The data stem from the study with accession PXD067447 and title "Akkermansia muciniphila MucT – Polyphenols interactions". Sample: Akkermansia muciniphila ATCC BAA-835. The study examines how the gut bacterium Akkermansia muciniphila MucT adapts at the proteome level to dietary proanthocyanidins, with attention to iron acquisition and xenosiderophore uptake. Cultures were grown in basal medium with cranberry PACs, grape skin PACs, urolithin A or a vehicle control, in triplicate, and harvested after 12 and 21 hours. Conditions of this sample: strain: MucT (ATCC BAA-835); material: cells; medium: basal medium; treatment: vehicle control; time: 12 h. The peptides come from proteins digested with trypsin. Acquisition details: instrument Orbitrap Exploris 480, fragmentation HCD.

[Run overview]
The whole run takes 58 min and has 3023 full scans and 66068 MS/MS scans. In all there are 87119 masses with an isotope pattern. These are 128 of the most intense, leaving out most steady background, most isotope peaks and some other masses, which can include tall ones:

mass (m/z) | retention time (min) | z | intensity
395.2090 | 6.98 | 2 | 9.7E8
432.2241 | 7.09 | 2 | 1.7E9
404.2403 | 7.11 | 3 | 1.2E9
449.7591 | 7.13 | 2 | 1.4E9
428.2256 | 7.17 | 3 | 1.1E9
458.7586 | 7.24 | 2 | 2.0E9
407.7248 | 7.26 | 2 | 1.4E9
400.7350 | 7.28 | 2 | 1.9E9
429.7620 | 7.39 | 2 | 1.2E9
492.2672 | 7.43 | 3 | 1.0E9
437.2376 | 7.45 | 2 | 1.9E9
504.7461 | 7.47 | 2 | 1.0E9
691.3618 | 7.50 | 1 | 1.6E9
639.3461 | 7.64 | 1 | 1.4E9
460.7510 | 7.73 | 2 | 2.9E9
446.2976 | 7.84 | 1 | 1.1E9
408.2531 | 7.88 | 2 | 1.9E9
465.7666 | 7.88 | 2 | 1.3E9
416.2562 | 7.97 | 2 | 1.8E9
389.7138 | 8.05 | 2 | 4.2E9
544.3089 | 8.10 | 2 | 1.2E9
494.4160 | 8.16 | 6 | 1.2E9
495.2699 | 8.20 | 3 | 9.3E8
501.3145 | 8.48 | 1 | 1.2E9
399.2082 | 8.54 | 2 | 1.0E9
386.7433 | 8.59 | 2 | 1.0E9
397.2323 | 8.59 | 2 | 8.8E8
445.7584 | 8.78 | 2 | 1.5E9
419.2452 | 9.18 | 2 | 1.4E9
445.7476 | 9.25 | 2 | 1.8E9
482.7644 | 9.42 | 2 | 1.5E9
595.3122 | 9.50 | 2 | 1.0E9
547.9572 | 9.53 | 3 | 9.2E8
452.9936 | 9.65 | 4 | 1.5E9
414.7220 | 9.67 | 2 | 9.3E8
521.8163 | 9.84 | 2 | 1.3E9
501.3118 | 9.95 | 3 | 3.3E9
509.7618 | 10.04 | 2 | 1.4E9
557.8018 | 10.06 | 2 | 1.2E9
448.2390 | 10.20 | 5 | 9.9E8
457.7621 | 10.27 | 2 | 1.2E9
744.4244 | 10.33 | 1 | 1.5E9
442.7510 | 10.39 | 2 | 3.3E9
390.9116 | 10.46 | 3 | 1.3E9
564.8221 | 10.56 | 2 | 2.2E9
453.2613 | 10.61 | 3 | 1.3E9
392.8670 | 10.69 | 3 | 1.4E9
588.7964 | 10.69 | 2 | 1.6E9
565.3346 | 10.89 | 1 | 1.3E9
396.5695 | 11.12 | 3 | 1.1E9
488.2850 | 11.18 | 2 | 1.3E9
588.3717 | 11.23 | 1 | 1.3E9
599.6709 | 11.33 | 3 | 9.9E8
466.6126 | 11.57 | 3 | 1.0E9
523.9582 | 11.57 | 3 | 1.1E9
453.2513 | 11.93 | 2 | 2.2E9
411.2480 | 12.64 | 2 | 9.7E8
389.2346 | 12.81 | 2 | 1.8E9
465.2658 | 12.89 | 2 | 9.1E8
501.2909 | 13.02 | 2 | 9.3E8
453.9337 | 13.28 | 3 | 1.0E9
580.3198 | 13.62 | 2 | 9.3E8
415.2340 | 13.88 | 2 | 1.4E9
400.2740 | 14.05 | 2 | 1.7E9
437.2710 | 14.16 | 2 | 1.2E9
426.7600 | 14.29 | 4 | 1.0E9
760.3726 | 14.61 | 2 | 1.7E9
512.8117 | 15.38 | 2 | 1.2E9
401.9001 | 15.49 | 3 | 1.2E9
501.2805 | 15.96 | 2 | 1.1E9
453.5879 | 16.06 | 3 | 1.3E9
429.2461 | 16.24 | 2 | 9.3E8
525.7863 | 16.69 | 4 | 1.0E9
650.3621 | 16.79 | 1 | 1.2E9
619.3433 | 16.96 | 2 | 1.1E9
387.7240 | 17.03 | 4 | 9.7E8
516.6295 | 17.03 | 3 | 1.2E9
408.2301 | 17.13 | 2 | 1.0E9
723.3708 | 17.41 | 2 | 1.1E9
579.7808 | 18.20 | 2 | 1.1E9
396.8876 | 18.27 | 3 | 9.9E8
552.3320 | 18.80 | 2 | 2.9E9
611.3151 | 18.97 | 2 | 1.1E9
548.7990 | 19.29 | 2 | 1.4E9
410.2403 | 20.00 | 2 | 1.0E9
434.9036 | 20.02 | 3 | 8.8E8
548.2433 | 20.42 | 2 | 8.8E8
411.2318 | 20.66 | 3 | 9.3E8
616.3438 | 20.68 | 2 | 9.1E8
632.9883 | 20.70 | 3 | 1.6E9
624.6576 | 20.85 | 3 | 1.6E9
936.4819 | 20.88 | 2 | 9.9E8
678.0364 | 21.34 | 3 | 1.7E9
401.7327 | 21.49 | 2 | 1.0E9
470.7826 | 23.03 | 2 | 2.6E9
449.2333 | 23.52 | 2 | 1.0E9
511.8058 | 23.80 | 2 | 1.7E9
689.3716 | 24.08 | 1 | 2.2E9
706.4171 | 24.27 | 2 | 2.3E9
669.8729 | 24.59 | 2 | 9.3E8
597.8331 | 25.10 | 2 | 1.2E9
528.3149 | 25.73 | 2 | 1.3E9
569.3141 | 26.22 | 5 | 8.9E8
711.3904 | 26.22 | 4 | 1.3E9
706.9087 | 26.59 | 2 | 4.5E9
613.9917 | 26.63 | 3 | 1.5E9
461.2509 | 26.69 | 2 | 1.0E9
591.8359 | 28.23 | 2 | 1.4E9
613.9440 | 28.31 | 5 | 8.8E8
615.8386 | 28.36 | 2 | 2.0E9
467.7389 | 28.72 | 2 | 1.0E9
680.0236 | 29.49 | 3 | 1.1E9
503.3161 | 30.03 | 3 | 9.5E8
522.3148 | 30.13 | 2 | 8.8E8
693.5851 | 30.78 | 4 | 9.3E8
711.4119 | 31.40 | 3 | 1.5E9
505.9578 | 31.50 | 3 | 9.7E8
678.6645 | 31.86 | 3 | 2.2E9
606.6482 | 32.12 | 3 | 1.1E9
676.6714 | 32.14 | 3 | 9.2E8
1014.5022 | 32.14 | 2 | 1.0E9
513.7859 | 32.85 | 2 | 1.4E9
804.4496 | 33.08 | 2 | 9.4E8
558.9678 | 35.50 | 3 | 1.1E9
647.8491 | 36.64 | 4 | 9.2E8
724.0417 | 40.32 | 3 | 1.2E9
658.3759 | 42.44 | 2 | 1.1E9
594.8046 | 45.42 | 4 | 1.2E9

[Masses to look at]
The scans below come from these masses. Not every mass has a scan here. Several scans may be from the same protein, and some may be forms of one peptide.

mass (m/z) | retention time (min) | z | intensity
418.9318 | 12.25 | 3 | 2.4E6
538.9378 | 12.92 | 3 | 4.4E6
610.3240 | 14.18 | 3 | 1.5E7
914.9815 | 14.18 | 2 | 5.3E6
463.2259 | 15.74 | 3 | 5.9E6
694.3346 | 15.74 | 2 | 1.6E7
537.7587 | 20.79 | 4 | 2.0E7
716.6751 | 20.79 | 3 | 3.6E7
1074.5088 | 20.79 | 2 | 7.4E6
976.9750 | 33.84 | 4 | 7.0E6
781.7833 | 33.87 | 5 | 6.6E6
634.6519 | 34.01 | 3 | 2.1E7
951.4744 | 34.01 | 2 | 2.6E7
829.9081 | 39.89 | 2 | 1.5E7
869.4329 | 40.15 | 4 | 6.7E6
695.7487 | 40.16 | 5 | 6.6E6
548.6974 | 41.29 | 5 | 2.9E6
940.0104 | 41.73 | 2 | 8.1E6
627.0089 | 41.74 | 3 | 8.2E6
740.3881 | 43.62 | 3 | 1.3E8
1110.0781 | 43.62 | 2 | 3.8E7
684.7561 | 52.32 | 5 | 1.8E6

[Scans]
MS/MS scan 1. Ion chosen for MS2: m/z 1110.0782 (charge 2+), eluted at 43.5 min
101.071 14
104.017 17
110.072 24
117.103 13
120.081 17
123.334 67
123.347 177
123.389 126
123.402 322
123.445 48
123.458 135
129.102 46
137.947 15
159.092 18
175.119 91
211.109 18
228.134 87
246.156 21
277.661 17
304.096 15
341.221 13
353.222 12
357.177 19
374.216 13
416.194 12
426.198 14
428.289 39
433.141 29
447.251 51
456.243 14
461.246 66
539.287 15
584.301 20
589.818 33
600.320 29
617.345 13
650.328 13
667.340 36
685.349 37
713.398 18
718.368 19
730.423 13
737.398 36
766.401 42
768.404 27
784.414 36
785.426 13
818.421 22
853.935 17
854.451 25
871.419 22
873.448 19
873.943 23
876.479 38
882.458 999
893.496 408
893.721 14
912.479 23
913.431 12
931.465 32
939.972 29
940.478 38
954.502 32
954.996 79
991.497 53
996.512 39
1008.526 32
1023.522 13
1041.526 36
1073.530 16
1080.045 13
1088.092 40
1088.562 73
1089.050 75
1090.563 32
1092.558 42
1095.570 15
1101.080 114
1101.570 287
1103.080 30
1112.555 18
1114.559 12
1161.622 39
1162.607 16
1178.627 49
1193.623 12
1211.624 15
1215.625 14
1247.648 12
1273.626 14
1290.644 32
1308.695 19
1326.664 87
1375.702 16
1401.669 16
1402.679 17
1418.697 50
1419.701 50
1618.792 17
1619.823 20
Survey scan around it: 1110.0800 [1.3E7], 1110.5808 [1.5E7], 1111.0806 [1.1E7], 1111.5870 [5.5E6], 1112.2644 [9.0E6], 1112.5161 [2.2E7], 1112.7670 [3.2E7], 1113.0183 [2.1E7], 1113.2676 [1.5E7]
Likeliest peptide: VQLDGATVQEAVDYLRSQAR (prob. 99%)
Source protein: Type II and III secretion system protein (Amuc_1638, B2UM14)
Fragment assignments:
mz,ion
175.119,y1 +R
246.156,y2 +A
374.216,y3 +Q
461.246,y4 +S
617.345,y5 +R
730.423,y6 +L
893.496,y7 +Y
1008.526,y8 +D
1178.627,y10 +AV
589.818,y10(2+)
718.368,y12(2+) +QE
818.421,y14(2+) +TV
853.935,y15(2+) +A
882.458,y16(2+) +G
939.972,y17(2+) +D
996.512,y18(2+) +L
228.134,b2 +VQ
341.221,b3 +L
456.243,b4 +D
584.301,b6 +GA
685.349,b7 +T
784.414,b8 +V
912.479,b9 +Q
1041.526,b10 +E
1112.555,b11 +A
1211.624,b12 +V
1326.664,b13 +D
600.320,y5-17
713.398,y6-17
876.479,y7-17
991.497,y8-17
1090.563,y9-17
1161.622,y10-17
1290.644,y11-17
1418.697,y12-17
1618.792,y14-17
873.448,y16-18(2+)
873.943,y16-17(2+)
931.465,y17-17(2+)
211.109,b2-17
667.340,b7-18
766.401,b8-18
1023.522,b10-18
1193.623,b12-18
1101.080,precursor-18(2+)
1101.570,precursor-17(2+)
357.177,QLD internal
101.071,Q immonium
940.478,y17(2+) 13C
1419.701,y12-17 13C

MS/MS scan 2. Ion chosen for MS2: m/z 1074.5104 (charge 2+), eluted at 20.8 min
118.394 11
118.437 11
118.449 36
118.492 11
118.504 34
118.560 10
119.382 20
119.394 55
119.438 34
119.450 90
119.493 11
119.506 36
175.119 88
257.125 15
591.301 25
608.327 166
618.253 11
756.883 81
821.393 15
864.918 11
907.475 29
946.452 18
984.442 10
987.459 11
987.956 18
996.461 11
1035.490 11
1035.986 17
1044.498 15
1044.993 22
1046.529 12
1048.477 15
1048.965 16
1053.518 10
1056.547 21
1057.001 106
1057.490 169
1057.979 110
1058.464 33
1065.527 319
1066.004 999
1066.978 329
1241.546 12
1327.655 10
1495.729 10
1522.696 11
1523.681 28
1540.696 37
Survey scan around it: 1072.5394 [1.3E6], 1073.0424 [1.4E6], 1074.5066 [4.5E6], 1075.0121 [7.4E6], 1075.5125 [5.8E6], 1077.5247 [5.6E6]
Likeliest peptide: QQYSEGKYQEALDNYRR (prob. 99%)
Source protein: Type II and III secretion system protein (Amuc_1638, B2UM14)
Fragment assignments:
mz,ion
175.119,y1 +R
608.327,y4 +NYR
907.475,y7 +ALD
1327.655,y10 +YQE
756.883,y12(2+) +GK
864.918,y14(2+) +SE
946.452,y15(2+) +Y
257.125,b2 +QQ
984.442,b8
1241.546,b10 +QE
1540.696,b13 +ALD
987.459,b16(2+) +NYR
591.301,y4-17
1495.729,y12-17
618.253,b5-18
1522.696,b13-18
1523.681,b13-17
1066.004,precursor-17(2+)
987.956,b16(2+) 13C

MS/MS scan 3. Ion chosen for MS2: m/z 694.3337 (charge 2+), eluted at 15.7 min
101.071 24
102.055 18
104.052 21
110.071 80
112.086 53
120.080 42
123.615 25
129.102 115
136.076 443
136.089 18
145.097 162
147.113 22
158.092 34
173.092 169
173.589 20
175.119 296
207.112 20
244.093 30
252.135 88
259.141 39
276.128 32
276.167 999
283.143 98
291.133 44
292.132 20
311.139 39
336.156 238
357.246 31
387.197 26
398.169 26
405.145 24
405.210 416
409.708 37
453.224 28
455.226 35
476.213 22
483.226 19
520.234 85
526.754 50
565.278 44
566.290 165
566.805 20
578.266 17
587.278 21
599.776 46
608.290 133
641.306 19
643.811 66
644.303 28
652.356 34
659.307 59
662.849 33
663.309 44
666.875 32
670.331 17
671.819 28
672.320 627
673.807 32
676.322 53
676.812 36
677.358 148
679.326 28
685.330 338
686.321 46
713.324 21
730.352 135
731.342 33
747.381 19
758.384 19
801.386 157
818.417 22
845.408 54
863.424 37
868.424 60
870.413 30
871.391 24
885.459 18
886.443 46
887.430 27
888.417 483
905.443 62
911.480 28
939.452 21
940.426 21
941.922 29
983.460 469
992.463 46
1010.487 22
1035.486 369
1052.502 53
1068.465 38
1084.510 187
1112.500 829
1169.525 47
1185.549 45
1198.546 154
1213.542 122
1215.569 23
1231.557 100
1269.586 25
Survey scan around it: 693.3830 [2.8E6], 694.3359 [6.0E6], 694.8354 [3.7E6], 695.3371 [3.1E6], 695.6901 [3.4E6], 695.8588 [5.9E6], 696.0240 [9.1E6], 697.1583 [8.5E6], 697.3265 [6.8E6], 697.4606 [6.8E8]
Likeliest peptide: TAYFSAARDETR (prob. 99%)
Source protein: Type II and III secretion system protein (Amuc_1638, B2UM14)
Fragment assignments:
mz,ion
175.119,y1 +R
276.167,y2 +T
405.210,y3 +E
520.234,y4 +D
747.381,y6 +AR
818.417,y7 +A
409.708,y7(2+)
905.443,y8 +S
453.224,y8(2+)
1052.502,y9 +F
526.754,y9(2+)
1215.569,y10 +Y
608.290,y10(2+)
643.811,y11(2+) +A
173.092,b2 +TA
336.156,b3 +Y
483.226,b4 +F
868.424,b8
983.460,b9 +D
1112.500,b10 +E
1213.542,b11 +T
158.092,y1-17
259.141,y2-17
387.197,y3-18
659.307,y5-17
730.352,y6-17
801.386,y7-17
887.430,y8-18
888.417,y8-17
1035.486,y9-17
1198.546,y10-17
599.776,y10-17(2+)
1269.586,y11-17
145.097,a2
455.226,a4
1084.510,a10
1185.549,a11
685.330,precursor-18(2+)
283.143,YF-28 internal
311.139,YF internal
398.169,YFS internal
102.055,E immonium
112.086,R-17 immonium
120.080,F immonium
136.076,Y immonium

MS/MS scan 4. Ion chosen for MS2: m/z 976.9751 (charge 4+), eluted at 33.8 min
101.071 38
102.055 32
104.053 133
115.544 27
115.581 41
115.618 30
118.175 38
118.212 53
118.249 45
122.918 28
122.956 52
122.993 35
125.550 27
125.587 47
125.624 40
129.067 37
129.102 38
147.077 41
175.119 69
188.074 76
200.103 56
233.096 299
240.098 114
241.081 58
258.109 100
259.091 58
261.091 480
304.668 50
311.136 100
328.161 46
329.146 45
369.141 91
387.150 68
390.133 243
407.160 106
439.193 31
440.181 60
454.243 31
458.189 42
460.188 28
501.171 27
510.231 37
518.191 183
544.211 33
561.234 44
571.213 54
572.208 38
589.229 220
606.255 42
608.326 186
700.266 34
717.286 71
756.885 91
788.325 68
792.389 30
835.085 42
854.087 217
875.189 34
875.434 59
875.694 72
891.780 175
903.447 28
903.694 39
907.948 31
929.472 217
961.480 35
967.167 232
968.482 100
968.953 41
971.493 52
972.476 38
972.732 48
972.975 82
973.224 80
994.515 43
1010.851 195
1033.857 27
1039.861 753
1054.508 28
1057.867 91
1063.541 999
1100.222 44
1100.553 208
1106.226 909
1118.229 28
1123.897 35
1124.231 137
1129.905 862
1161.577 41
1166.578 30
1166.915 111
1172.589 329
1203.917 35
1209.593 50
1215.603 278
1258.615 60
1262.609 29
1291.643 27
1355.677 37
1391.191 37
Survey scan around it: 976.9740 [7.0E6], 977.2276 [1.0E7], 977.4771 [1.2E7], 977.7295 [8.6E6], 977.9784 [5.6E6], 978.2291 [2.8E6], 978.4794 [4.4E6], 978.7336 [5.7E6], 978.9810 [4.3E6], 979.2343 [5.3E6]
Against scan 2, the neutral mass is about 1756.87 Da heavier. Recurring here: that scan's y1, y4 and y12(2+).
Likeliest peptide: MEEQAQASMLLLGQARQQYSEGKYQEALDNYRR (prob. 99%)
Source protein: Type II and III secretion system protein (Amuc_1638, B2UM14)
Fragment assignments:
mz,ion
175.119,y1 +R
608.326,y4 +NYR
304.668,y4(2+)
454.243,y7(2+) +ALD
756.885,y12(2+)
792.389,y19(3+)
835.085,y20(3+) +Q
854.087,y21(3+) +G
891.780,y22(3+) +L
929.472,y23(3+) +L
967.167,y24(3+) +L
1010.851,y25(3+) +M
1039.861,y26(3+) +S
1063.541,y27(3+) +A
1106.226,y28(3+) +Q
1129.905,y29(3+) +A
1172.589,y30(3+) +Q
1215.603,y31(3+) +E
1258.615,y32(3+) +E
261.091,b2 +ME
390.133,b3 +E
518.191,b4 +Q
589.229,b5 +A
717.286,b6 +Q
788.325,b7 +A
501.171,b4-17
571.213,b5-18
572.208,b5-17
700.266,b6-17
233.096,a2
561.234,a5
972.476,precursor-18(4+)
200.103,QA internal
240.098,EQ-18 internal
241.081,EE-18 internal
258.109,EQ internal
259.091,EE internal
311.136,EQA-18 internal
328.161,QAQ internal
329.146,EQA internal
369.141,EEQ-18 internal
387.150,EEQ internal
458.189,EEQA internal
101.071,Q immonium
102.055,E immonium
104.053,M immonium
972.732,precursor-18(4+) 13C
972.975,precursor-18(4+) 13C2
973.224,precursor-18(4+) 13C3

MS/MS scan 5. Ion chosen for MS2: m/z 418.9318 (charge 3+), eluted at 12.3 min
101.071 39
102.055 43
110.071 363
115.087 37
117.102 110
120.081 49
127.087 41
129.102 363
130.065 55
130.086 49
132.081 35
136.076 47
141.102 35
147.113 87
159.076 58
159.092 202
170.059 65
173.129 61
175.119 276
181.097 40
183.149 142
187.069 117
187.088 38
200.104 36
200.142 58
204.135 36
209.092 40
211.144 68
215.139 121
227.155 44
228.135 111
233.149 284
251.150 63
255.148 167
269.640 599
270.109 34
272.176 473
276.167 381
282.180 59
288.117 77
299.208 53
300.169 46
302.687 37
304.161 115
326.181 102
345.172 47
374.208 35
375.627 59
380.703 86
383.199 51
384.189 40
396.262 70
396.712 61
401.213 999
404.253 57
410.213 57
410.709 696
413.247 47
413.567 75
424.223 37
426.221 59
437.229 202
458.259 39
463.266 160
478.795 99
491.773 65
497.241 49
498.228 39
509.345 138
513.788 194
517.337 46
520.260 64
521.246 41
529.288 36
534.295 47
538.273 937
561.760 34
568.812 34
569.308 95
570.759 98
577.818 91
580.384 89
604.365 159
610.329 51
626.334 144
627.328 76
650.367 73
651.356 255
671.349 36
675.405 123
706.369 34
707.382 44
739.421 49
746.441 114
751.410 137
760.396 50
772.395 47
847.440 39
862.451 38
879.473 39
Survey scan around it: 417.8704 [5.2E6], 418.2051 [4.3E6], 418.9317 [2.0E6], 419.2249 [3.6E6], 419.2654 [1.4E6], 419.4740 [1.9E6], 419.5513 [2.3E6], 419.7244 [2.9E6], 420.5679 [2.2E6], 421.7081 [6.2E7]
Likeliest peptide: KVAPLAASLKEK (prob. 90%)
Source protein: Diaminopimelate decarboxylase (lysA, B2UQ22)
Fragment assignments:
mz,ion
147.113,y1 +K
404.253,y3 +KE
517.337,y4 +L
604.365,y5 +S
302.687,y5(2+)
675.405,y6 +A
746.441,y7 +A
478.795,y9(2+) +PL
299.208,b3 +KVA
396.262,b4 +P
509.345,b5 +L
580.384,b6 +A
129.102,y1-18
130.086,y1-17
211.144,b2-17
282.180,b3-17
141.102,b3-18(2+)
102.055,E immonium

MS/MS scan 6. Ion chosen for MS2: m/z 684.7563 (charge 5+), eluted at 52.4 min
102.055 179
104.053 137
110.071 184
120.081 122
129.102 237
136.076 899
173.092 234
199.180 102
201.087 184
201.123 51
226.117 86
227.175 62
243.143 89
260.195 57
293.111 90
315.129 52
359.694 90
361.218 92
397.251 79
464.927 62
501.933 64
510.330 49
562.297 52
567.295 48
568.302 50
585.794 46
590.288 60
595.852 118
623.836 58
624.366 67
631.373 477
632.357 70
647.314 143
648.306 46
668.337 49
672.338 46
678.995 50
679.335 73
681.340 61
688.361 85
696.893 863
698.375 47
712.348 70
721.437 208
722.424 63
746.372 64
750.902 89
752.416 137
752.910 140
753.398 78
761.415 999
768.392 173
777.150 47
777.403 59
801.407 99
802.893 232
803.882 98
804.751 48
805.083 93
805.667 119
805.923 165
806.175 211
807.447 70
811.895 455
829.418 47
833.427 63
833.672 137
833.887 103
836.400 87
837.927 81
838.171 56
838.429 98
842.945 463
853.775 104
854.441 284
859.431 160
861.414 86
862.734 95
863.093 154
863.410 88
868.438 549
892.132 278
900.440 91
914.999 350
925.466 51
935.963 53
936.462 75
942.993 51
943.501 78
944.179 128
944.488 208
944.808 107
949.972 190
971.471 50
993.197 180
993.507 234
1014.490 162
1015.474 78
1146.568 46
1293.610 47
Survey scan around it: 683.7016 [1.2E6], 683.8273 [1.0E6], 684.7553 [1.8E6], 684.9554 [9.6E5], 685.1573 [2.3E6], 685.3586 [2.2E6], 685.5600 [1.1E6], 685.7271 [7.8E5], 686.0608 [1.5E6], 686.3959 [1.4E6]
Likeliest peptide: AENKFGVDFERIESLYEMAARELPNLHLK (prob. 99%)
Source protein: Diaminopimelate decarboxylase (lysA, B2UQ22)
Fragment assignments:
mz,ion
260.195,y2 +LK
397.251,y3 +H
510.330,y4 +L
721.437,y6 +PN
361.218,y6(2+)
595.852,y10(2+)
631.373,y11(2+) +A
696.893,y12(2+) +M
464.927,y12(3+)
761.415,y13(2+) +E
842.945,y14(2+) +Y
562.297,y14(3+)
942.993,y16(2+) +SL
804.751,y20(3+)
853.775,y21(3+) +F
892.132,y22(3+) +D
993.197,y25(3+) +FGV
201.087,b2 +AE
315.129,b3 +N
590.288,b5 +KF
647.314,b6 +G
746.372,b7 +V
861.414,b8 +D
1293.610,b11 +FER
768.392,b13(2+) +IE
811.895,b14(2+) +S
868.438,b15(2+) +L
949.972,b16(2+) +Y
1014.490,b17(2+) +E
862.734,b22(3+)
900.440,b23(3+) +L
129.102,y1-18
752.416,y13-18(2+)
752.910,y13-17(2+)
802.893,b14-18(2+)
859.431,b15-18(2+)
173.092,a2
681.340,precursor-17(5+)
201.123,SL internal
243.143,NK internal
293.111,YE internal
102.055,E immonium
104.053,M immonium
110.071,H immonium
120.081,F immonium
136.076,Y immonium
805.083,y20(3+) 13C
943.501,y16(2+) 13C

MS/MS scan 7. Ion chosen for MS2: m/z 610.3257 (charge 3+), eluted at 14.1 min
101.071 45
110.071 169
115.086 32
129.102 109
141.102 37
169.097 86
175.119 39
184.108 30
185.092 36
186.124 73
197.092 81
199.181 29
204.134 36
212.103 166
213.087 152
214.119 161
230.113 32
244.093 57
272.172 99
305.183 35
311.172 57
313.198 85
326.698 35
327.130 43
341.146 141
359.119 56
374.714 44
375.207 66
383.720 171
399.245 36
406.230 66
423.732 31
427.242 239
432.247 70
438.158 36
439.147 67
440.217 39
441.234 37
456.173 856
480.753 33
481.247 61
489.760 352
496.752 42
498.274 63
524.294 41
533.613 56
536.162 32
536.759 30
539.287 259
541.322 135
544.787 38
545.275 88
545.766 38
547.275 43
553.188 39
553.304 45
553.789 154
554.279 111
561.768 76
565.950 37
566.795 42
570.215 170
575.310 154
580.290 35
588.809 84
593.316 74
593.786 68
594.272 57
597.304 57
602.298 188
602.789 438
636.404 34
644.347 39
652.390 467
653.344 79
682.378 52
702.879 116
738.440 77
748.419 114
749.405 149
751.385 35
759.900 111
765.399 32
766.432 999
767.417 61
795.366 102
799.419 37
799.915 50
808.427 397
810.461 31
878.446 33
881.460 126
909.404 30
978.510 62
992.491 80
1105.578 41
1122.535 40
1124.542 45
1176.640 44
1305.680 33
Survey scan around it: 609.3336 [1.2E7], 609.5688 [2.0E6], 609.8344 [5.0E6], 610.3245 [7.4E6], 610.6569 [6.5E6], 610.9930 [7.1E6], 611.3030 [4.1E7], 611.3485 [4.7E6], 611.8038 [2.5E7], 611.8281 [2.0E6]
Likeliest peptide: VNPNVEAGTHKYITTGK (prob. 99%)
Source protein: Diaminopimelate decarboxylase (lysA, B2UQ22)
Fragment assignments:
mz,ion
204.134,y2 +GK
305.183,y3 +T
406.230,y4 +T
682.378,y6 +YI
553.304,y10(2+)
1176.640,y11 +A
1305.680,y12 +E
653.344,y12(2+)
702.879,y13(2+) +V
759.900,y14(2+) +N
808.427,y15(2+) +P
539.287,y15(3+)
214.119,b2 +VN
311.172,b3 +P
129.102,y1-18
544.787,y10-17(2+)
751.385,y14-17(2+)
799.419,y15-18(2+)
799.915,y15-17(2+)
197.092,b2-17
186.124,a2
110.071,H immonium

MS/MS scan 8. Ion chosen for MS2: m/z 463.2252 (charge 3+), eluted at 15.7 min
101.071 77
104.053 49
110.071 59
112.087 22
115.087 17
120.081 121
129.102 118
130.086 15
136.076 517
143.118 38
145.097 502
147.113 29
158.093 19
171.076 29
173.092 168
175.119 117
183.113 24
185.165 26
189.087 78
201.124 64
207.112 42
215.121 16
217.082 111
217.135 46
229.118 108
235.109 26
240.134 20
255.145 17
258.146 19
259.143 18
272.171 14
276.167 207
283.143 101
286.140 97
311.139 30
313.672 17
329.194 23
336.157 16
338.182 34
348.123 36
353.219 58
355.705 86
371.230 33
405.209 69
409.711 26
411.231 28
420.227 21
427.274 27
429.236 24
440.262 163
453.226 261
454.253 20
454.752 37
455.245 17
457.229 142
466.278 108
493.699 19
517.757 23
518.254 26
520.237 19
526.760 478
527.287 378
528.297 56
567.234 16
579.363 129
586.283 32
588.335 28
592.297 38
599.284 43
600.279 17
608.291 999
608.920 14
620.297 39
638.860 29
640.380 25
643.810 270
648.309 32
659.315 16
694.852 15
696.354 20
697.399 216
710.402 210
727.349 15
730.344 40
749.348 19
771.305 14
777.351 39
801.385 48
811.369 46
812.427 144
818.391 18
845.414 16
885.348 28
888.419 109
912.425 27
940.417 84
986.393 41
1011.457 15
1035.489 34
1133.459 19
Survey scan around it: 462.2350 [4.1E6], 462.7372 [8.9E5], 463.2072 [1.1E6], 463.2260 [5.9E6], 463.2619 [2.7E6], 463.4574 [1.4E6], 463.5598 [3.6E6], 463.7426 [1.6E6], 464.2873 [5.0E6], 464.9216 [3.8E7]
The same neutral mass as scan 3, in a different charge state and at about the same time. Recurring here: that scan's y2, y3, y4, y7(2+), y8(2+), y9(2+), y10(2+) and y11(2+).
Likeliest peptide: TAYFSAARDETR (prob. 99%)
Source protein: Type II and III secretion system protein (Amuc_1638, B2UM14)
Fragment assignments:
mz,ion
175.119,y1 +R
276.167,y2 +T
405.209,y3 +E
520.237,y4 +D
409.711,y7(2+) +AAR
453.226,y8(2+) +S
526.760,y9(2+) +F
608.291,y10(2+) +Y
643.810,y11(2+) +A
173.092,b2 +TA
336.157,b3 +Y
158.093,y1-17
259.143,y2-17
659.315,y5-17
730.344,y6-17
801.385,y7-17
888.419,y8-17
1035.489,y9-17
517.757,y9-18(2+)
599.284,y10-18(2+)
145.097,a2
207.112,AY-28 internal
235.109,AY internal
283.143,YF-28 internal
311.139,YF internal
112.087,R-17 immonium
120.081,F immonium
136.076,Y immonium
518.254,y9-18(2+) 13C
Apparently also in the isolation window: LDGISPAPR, charge 2, m/z 463.26; its peaks: b2 229.118, y2 272.171, b3 286.140, y4 440.262, y6 640.380, y7 697.399, y8 812.427

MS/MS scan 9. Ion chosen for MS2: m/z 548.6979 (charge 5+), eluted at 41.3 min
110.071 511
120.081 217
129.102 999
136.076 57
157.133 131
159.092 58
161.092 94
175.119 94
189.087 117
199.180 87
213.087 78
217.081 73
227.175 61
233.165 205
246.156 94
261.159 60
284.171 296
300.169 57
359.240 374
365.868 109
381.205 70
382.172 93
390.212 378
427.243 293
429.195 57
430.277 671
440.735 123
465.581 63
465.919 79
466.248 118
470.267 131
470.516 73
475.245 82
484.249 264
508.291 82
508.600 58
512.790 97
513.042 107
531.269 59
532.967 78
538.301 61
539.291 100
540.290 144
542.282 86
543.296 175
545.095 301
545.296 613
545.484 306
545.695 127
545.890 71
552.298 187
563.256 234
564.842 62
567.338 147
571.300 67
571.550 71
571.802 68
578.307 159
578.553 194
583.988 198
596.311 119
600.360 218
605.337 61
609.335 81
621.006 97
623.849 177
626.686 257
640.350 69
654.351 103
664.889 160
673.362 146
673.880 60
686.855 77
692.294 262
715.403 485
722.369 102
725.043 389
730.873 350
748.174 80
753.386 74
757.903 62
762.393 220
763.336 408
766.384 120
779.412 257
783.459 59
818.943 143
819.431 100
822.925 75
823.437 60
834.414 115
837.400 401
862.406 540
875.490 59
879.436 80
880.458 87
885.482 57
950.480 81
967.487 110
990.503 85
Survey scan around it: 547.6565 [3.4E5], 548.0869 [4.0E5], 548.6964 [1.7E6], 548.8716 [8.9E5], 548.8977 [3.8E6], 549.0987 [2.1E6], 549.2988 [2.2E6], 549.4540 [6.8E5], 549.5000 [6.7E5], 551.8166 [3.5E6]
Likeliest peptide: AGRYDEAVKLLEDALKSTPDHALAR (prob. 99%)
Source protein: Type II and III secretion system protein (Amuc_1638, B2UM14)
Fragment assignments:
mz,ion
175.119,y1 +R
246.156,y2 +A
359.240,y3 +L
430.277,y4 +A
567.338,y5 +H
284.171,y5(2+)
779.412,y7 +PD
390.212,y7(2+)
880.458,y8 +T
440.735,y8(2+)
967.487,y9 +S
484.249,y9(2+)
365.868,y10(3+) +K
640.350,y12(2+) +AL
427.243,y12(3+)
465.581,y13(3+) +D
762.393,y14(2+) +E
508.600,y14(3+)
818.943,y15(2+) +L
875.490,y16(2+) +L
583.988,y16(3+)
626.686,y17(3+) +K
563.256,b5
692.294,b6 +E
763.336,b7 +A
382.172,b7(2+)
862.406,b8 +V
990.503,b9 +K
552.298,b10(2+) +L
673.362,b12(2+) +LE
730.873,b13(2+) +D
766.384,b14(2+) +A
822.925,b15(2+) +L
654.351,b18(3+) +KST
725.043,b20(3+) +PD
381.205,y7-18(2+)
950.480,y9-17
475.245,y9-18(2+)
539.291,y10-18(2+)
753.386,y14-18(2+)
543.296,b10-18(2+)
722.369,b13-17(2+)
834.414,a8
545.095,precursor-18(5+)
545.296,precursor-17(5+)
161.092,ST-28 internal
189.087,ST internal
199.180,LL-28 internal
213.087,PD internal
227.175,LL internal
429.195,LEDA internal
110.071,H immonium
136.076,Y immonium
465.919,y13(3+) 13C

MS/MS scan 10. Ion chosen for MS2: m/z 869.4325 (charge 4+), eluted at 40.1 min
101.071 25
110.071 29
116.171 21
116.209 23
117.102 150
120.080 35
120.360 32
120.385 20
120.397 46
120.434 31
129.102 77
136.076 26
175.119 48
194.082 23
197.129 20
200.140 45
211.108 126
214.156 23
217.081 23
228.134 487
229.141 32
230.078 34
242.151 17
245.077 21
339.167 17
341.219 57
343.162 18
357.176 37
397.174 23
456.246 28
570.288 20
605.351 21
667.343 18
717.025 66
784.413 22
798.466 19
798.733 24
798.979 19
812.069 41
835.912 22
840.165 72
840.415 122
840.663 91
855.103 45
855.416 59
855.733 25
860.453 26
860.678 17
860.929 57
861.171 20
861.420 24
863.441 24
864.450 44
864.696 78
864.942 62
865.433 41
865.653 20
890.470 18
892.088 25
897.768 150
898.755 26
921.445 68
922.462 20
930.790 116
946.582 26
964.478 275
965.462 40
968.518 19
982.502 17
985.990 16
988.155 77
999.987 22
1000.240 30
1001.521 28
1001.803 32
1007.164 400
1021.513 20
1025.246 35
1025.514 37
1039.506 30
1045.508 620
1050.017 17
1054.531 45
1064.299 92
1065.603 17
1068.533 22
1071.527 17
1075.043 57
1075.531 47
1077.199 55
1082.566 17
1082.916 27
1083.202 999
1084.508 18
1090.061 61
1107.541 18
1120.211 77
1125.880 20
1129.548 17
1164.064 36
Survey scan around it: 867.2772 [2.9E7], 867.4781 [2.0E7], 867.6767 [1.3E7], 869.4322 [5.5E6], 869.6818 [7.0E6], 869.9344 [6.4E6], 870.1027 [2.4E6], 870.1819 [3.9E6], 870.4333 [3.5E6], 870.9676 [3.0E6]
Against scan 1, this peptide measures about 1255.56 Da heavier. The peaks in common include that scan's b2, b3, b4, b8 and y1.
Likeliest peptide: VQLDGATVQEAVDYLRSQARTHDATAMTAAER (prob. 90%)
Source protein: Type II and III secretion system protein (Amuc_1638, B2UM14)
Fragment assignments:
mz,ion
175.119,y1 +R
921.445,y9
1075.043,y19(2+)
717.025,y19(3+)
812.069,y22(3+) +AVD
897.768,y24(3+) +QE
930.790,y25(3+) +V
964.478,y26(3+) +T
988.155,y27(3+) +A
1007.164,y28(3+) +G
1045.508,y29(3+) +D
1083.202,y30(3+) +L
1125.880,y31(3+) +Q
228.134,b2 +VQ
341.219,b3 +L
456.246,b4 +D
784.413,b8
211.108,b2-17
667.343,b7-18
200.140,a2
214.156,QL-28 internal
242.151,QL internal
357.176,QLD internal
101.071,Q immonium
110.071,H immonium
136.076,Y immonium

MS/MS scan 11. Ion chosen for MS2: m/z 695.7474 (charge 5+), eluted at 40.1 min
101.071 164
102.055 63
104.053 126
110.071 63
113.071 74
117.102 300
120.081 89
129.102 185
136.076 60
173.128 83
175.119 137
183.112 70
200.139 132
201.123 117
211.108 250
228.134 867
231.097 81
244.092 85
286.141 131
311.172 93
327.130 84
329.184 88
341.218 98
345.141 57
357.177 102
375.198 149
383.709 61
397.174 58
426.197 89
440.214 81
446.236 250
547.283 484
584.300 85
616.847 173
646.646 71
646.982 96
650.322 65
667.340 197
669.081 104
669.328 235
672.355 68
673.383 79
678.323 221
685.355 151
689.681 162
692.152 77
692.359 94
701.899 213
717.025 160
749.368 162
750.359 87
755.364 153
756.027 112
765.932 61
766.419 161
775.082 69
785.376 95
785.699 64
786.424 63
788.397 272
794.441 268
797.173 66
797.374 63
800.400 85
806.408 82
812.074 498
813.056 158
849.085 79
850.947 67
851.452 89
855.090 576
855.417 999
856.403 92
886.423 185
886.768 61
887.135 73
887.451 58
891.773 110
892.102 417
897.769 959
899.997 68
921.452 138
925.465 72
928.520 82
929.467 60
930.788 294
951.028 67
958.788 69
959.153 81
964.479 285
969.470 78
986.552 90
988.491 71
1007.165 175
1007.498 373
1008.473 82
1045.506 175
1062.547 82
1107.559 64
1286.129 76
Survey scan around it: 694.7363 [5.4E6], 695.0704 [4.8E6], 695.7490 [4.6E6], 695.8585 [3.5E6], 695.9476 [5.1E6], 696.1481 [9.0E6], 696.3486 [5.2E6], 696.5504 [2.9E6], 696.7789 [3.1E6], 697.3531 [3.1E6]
The same neutral mass as scan 10, at another charge and at about the same time. Recurring here: scan 10's y9, y19(3+), y22(3+), y24(3+), y25(3+), y26(3+), y28(3+) and y29(3+).
Likeliest peptide: VQLDGATVQEAVDYLRSQARTHDATAMTAAER (prob. 99%)
Source protein: Type II and III secretion system protein (Amuc_1638, B2UM14)
Fragment assignments:
mz,ion
175.119,y1 +R
375.198,y3 +AE
446.236,y4 +A
547.283,y5 +T
678.323,y6 +M
749.368,y7 +A
921.452,y9 +AT
717.025,y19(3+)
755.364,y20(3+) +D
788.397,y21(3+) +V
812.074,y22(3+) +A
855.090,y23(3+) +E
897.769,y24(3+) +Q
930.788,y25(3+) +V
964.479,y26(3+) +T
1007.165,y28(3+) +GA
1045.506,y29(3+) +D
650.322,y30(5+) +L
228.134,b2 +VQ
341.218,b3 +L
584.300,b6 +DGA
685.355,b7 +T
211.108,b2-17
667.340,b7-18
766.419,b8-18
200.139,a2
692.152,precursor-18(5+)
173.128,TV-28 internal
183.112,TV-18 internal
201.123,TV internal
244.092,DGA internal
286.141,LDG internal
311.172,TVQ-18 internal
329.184,TVQ internal
345.141,DGAT internal
357.177,QLD internal
101.071,Q immonium
102.055,E immonium
104.053,M immonium
110.071,H immonium
136.076,Y immonium
855.417,y23(3+) 13C
1007.498,y28(3+) 13C

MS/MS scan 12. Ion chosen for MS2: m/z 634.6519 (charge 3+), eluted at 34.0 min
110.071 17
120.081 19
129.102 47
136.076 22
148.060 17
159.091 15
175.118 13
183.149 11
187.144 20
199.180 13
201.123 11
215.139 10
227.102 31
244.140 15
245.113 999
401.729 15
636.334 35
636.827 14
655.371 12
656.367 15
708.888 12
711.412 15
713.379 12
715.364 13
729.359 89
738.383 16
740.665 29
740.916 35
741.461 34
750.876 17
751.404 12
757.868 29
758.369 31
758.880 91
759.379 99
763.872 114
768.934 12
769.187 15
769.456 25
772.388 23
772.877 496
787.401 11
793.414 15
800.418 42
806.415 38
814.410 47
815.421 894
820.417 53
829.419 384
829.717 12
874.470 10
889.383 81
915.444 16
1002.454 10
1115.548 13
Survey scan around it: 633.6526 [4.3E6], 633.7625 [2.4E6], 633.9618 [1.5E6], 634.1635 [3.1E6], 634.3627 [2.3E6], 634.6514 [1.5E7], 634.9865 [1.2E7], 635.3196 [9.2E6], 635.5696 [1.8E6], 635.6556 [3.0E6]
Likeliest peptide: SRQSWEDLIRGESIPE (prob. 99%)
Source protein: Diaminopimelate decarboxylase (lysA, B2UQ22)
Fragment assignments:
mz,ion
148.060,y1 +E
245.113,y2 +P
787.401,y7
244.140,b2 +SR
889.383,b7
1115.548,b9 +LI
636.334,b10(2+) +R
729.359,b12(2+) +GE
772.877,b13(2+) +S
829.419,b14(2+) +I
227.102,y2-18
763.872,b13-18(2+)
820.417,b14-18(2+)
201.123,SI internal
159.091,W immonium

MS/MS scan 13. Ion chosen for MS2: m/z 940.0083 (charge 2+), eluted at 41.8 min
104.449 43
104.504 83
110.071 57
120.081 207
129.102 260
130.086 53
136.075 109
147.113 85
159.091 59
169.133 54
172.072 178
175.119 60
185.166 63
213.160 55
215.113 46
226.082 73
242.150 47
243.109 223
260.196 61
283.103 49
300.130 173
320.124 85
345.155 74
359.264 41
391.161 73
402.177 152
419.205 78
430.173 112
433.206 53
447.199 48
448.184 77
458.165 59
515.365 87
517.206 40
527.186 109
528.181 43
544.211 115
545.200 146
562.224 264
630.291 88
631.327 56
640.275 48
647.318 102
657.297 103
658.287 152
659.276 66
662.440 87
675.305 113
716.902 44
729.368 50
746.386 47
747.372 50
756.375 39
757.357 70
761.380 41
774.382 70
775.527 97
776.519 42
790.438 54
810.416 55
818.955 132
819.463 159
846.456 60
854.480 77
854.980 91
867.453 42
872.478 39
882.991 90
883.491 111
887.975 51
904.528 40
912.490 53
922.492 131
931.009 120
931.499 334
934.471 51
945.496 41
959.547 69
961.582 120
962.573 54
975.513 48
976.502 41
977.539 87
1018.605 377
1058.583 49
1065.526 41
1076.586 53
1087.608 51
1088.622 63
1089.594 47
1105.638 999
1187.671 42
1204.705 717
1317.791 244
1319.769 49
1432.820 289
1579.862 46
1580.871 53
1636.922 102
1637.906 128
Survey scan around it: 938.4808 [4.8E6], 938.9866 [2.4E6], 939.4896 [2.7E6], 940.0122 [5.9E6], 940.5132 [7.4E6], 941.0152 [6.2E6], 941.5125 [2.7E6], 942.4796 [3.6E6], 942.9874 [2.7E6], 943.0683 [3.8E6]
Likeliest peptide: NGAGFDIVSGGELFRVLK (prob. 99%)
Source protein: Diaminopimelate decarboxylase (lysA, B2UQ22)
Fragment assignments:
mz,ion
147.113,y1 +K
260.196,y2 +L
359.264,y3 +V
515.365,y4 +R
662.440,y5 +F
775.527,y6 +L
961.582,y8 +GE
1018.605,y9 +G
1105.638,y10 +S
1204.705,y11 +V
1317.791,y12 +I
1432.820,y13 +D
716.902,y13(2+)
1579.862,y14 +F
790.438,y14(2+)
1636.922,y15 +G
818.955,y15(2+)
854.480,y16(2+) +A
882.991,y17(2+) +G
172.072,b2 +NG
243.109,b3 +A
300.130,b4 +G
447.199,b5 +F
562.224,b6 +D
675.305,b7 +I
774.382,b8 +V
810.416,b16(2+)
129.102,y1-18
130.086,y1-17
1087.608,y10-18
1088.622,y10-17
1187.671,y11-17
226.082,b3-17
283.103,b4-17
430.173,b5-17
544.211,b6-18
545.200,b6-17
657.297,b7-18
658.287,b7-17
756.375,b8-18
757.357,b8-17
215.113,a3
419.205,a5
647.318,a7
746.386,a8
931.009,precursor-18(2+)
931.499,precursor-17(2+)
185.166,IV-28 internal
213.160,IV internal
320.124,GFD internal
391.161,AGFD internal
433.206,GFDI internal
120.081,F immonium
819.463,y15(2+) 13C
854.980,y16(2+) 13C
883.491,y17(2+) 13C
1580.871,y14 13C

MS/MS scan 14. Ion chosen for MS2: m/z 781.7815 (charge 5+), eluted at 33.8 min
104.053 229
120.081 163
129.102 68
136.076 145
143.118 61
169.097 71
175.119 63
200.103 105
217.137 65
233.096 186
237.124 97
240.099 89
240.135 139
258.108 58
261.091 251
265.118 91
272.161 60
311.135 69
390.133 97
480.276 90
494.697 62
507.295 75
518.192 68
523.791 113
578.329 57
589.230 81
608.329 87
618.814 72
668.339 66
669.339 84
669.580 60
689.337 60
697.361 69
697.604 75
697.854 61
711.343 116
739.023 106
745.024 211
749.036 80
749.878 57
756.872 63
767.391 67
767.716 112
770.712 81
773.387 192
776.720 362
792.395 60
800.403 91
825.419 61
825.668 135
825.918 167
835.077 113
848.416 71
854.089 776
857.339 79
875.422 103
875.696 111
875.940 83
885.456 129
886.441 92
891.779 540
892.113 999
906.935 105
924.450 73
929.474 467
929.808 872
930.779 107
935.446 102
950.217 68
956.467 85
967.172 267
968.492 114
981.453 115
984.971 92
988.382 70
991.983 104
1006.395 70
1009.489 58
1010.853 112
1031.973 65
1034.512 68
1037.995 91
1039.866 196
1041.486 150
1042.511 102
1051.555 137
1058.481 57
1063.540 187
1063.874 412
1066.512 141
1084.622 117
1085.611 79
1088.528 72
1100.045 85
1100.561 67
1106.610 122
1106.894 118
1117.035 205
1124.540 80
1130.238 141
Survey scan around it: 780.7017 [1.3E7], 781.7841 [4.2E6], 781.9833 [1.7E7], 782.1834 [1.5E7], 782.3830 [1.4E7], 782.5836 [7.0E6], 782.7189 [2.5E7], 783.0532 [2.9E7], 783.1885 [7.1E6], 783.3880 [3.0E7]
The same neutral mass as scan 4, at another charge and at about the same time. The peaks in common include scan 4's y20(3+), y21(3+), y22(3+), y23(3+), y24(3+), y25(3+), y26(3+) and y27(3+).
Likeliest peptide: MEEQAQASMLLLGQARQQYSEGKYQEALDNYRR (prob. 99%)
Source protein: Type II and III secretion system protein (Amuc_1638, B2UM14)
Fragment assignments:
mz,ion
175.119,y1 +R
608.329,y4 +NYR
756.872,y12(2+)
792.395,y19(3+)
835.077,y20(3+) +Q
854.089,y21(3+) +G
891.779,y22(3+) +L
929.474,y23(3+) +L
967.172,y24(3+) +L
1010.853,y25(3+) +M
1039.866,y26(3+) +S
1063.540,y27(3+) +A
261.091,b2 +ME
390.133,b3 +E
518.192,b4 +Q
589.230,b5 +A
1006.395,b9
857.339,b8-18
988.382,b9-18
233.096,a2
104.053,M immonium
136.076,Y immonium
892.113,y22(3+) 13C
929.808,y23(3+) 13C
1063.874,y27(3+) 13C

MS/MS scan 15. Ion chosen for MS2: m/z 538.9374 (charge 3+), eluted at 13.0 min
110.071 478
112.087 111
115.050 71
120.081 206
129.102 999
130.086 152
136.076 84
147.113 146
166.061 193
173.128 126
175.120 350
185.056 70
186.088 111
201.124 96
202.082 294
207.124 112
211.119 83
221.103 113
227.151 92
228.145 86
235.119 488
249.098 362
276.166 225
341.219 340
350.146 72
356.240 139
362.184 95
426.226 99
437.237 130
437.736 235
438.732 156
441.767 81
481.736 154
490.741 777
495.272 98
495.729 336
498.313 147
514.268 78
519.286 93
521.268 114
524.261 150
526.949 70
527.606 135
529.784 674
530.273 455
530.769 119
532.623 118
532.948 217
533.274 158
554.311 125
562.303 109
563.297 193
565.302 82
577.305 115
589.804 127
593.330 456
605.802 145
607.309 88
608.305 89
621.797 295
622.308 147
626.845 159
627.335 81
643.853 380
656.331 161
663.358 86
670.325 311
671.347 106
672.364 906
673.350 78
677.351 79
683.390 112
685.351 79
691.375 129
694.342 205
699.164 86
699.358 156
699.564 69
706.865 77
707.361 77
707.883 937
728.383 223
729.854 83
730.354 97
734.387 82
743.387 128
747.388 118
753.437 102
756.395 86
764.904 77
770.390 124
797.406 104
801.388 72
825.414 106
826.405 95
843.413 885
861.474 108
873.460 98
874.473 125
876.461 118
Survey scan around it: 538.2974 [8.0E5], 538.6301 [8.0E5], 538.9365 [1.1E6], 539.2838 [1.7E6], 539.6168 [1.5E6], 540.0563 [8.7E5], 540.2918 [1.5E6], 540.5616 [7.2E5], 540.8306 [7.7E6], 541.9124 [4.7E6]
Compared with scan 8, this peptide measures about 227.14 Da heavier. Recurring here: scan 8's y1 and y2. Moved by the same mass: that scan's b3 to 563.297 (b5 here), y4 to 747.388 (y6 here).
Likeliest peptide: ARTAYFSAARDETR (prob. 90%)
Source protein: Type II and III secretion system protein (Amuc_1638, B2UM14)
Fragment assignments:
mz,ion
175.120,y1 +R
276.166,y2 +T
747.388,y6
694.342,y12(2+)
228.145,b2 +AR
563.297,b5 +TAY
797.406,b7 +FS
605.802,b11(2+)
670.325,b12(2+) +E
730.354,y6-17
801.388,y7-17
211.119,b2-17
112.087,R-17 immonium
120.081,F immonium
136.076,Y immonium

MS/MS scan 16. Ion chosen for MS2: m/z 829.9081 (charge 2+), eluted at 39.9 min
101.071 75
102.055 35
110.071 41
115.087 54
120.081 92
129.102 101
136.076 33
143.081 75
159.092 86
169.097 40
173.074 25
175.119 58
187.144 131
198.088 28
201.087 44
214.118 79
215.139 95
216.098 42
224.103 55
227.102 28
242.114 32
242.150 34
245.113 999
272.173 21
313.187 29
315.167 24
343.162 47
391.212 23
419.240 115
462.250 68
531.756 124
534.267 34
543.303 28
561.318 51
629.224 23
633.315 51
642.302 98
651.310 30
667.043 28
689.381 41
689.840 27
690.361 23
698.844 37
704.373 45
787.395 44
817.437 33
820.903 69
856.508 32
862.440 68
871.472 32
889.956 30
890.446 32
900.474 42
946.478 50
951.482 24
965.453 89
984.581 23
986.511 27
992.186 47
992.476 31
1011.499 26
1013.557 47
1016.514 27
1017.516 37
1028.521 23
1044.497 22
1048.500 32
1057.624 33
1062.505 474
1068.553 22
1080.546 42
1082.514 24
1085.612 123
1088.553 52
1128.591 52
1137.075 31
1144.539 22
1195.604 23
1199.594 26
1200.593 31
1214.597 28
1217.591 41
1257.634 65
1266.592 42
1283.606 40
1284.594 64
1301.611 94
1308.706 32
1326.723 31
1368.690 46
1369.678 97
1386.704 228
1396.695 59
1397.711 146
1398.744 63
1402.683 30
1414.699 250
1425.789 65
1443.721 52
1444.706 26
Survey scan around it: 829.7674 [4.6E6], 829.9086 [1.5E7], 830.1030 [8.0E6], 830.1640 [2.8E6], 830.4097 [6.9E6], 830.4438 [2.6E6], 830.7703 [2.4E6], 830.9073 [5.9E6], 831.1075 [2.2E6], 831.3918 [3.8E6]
Against scan 12, this peptide measures about 243.13 Da lighter. Shared peaks include that scan's y2 and y7. Moved by the same mass, divided by the ion's charge: that scan's b13(2+) to 651.310 (b11(2+) here).
Likeliest peptide: QSWEDLIRGESIPE (prob. 99%)
Source protein: Diaminopimelate decarboxylase (lysA, B2UQ22)
Fragment assignments:
mz,ion
245.113,y2 +PE
787.395,y7
900.474,y8 +I
1013.557,y9 +L
1128.591,y10 +D
1257.634,y11 +E
1443.721,y12 +W
216.098,b2 +QS
1028.521,b8
1301.611,b11 +GES
651.310,b11(2+)
1414.699,b12 +I
227.102,y2-18
198.088,b2-18
629.224,b5-17
1011.499,b8-17
534.267,b9-18(2+)
1283.606,b11-18
1284.594,b11-17
642.302,b11-18(2+)
1396.695,b12-18
698.844,b12-18(2+)
101.071,a1
1386.704,a12
820.903,precursor-18(2+)
102.055,E immonium
159.092,W immonium
Apparently also in the isolation window: AAAEPDNKELQEQLAQFSKEAAEQQVALCR, charge 4, m/z 829.66; its peaks: b2 143.081, y1 175.119, b3 214.118, b4 343.162, y3 391.212, y4 462.250, y5 561.318, y6 689.381, y7 817.437, y8 946.478, y9 1017.516, y10 1088.553, y11 1217.591

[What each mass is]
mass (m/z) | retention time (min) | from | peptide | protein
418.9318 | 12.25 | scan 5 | KVAPLAASLKEK | lysA
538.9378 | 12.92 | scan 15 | ARTAYFSAARDETR | Type II and III secretion system protein (B2UM14)
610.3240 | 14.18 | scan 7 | VNPNVEAGTHKYITTGK | lysA
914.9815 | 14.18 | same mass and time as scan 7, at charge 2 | VNPNVEAGTHKYITTGK | lysA
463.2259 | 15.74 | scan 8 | TAYFSAARDETR | Type II and III secretion system protein (B2UM14)
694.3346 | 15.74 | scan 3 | TAYFSAARDETR | Type II and III secretion system protein (B2UM14)
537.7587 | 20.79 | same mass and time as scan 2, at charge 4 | QQYSEGKYQEALDNYRR | Type II and III secretion system protein (B2UM14)
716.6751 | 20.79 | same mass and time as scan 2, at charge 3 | QQYSEGKYQEALDNYRR | Type II and III secretion system protein (B2UM14)
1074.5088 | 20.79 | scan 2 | QQYSEGKYQEALDNYRR | Type II and III secretion system protein (B2UM14)
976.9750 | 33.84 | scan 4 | MEEQAQASMLLLGQARQQYSEGKYQEALDNYRR | Type II and III secretion system protein (B2UM14)
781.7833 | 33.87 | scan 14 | MEEQAQASMLLLGQARQQYSEGKYQEALDNYRR | Type II and III secretion system protein (B2UM14)
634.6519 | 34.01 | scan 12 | SRQSWEDLIRGESIPE | lysA
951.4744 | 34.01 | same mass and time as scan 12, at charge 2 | SRQSWEDLIRGESIPE | lysA
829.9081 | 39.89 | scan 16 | QSWEDLIRGESIPE | lysA
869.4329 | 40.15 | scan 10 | VQLDGATVQEAVDYLRSQARTHDATAMTAAER | Type II and III secretion system protein (B2UM14)
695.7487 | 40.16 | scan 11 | VQLDGATVQEAVDYLRSQARTHDATAMTAAER | Type II and III secretion system protein (B2UM14)
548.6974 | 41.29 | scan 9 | AGRYDEAVKLLEDALKSTPDHALAR | Type II and III secretion system protein (B2UM14)
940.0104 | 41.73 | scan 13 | NGAGFDIVSGGELFRVLK | lysA
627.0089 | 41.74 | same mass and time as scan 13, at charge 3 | NGAGFDIVSGGELFRVLK | lysA
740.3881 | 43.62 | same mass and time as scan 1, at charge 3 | VQLDGATVQEAVDYLRSQAR | Type II and III secretion system protein (B2UM14)
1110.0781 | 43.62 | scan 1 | VQLDGATVQEAVDYLRSQAR | Type II and III secretion system protein (B2UM14)
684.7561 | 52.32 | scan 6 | AENKFGVDFERIESLYEMAARELPNLHLK | lysA

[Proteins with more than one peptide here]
- Scans 1, 2, 3, 4, 8, 9, 10, 11, 14 and 15: 7 peptides of Type II and III secretion system protein (Amuc_1638, B2UM14). These scans cover residues 37-69, 105-129, 202-215 and 265-296 of its 833 residues.
- Scans 5, 6, 7, 12, 13 and 16: 6 peptides of Diaminopimelate decarboxylase (lysA, B2UQ22). These scans cover residues 74-91, 150-195, 217-228 and 414-429 of its 429 residues.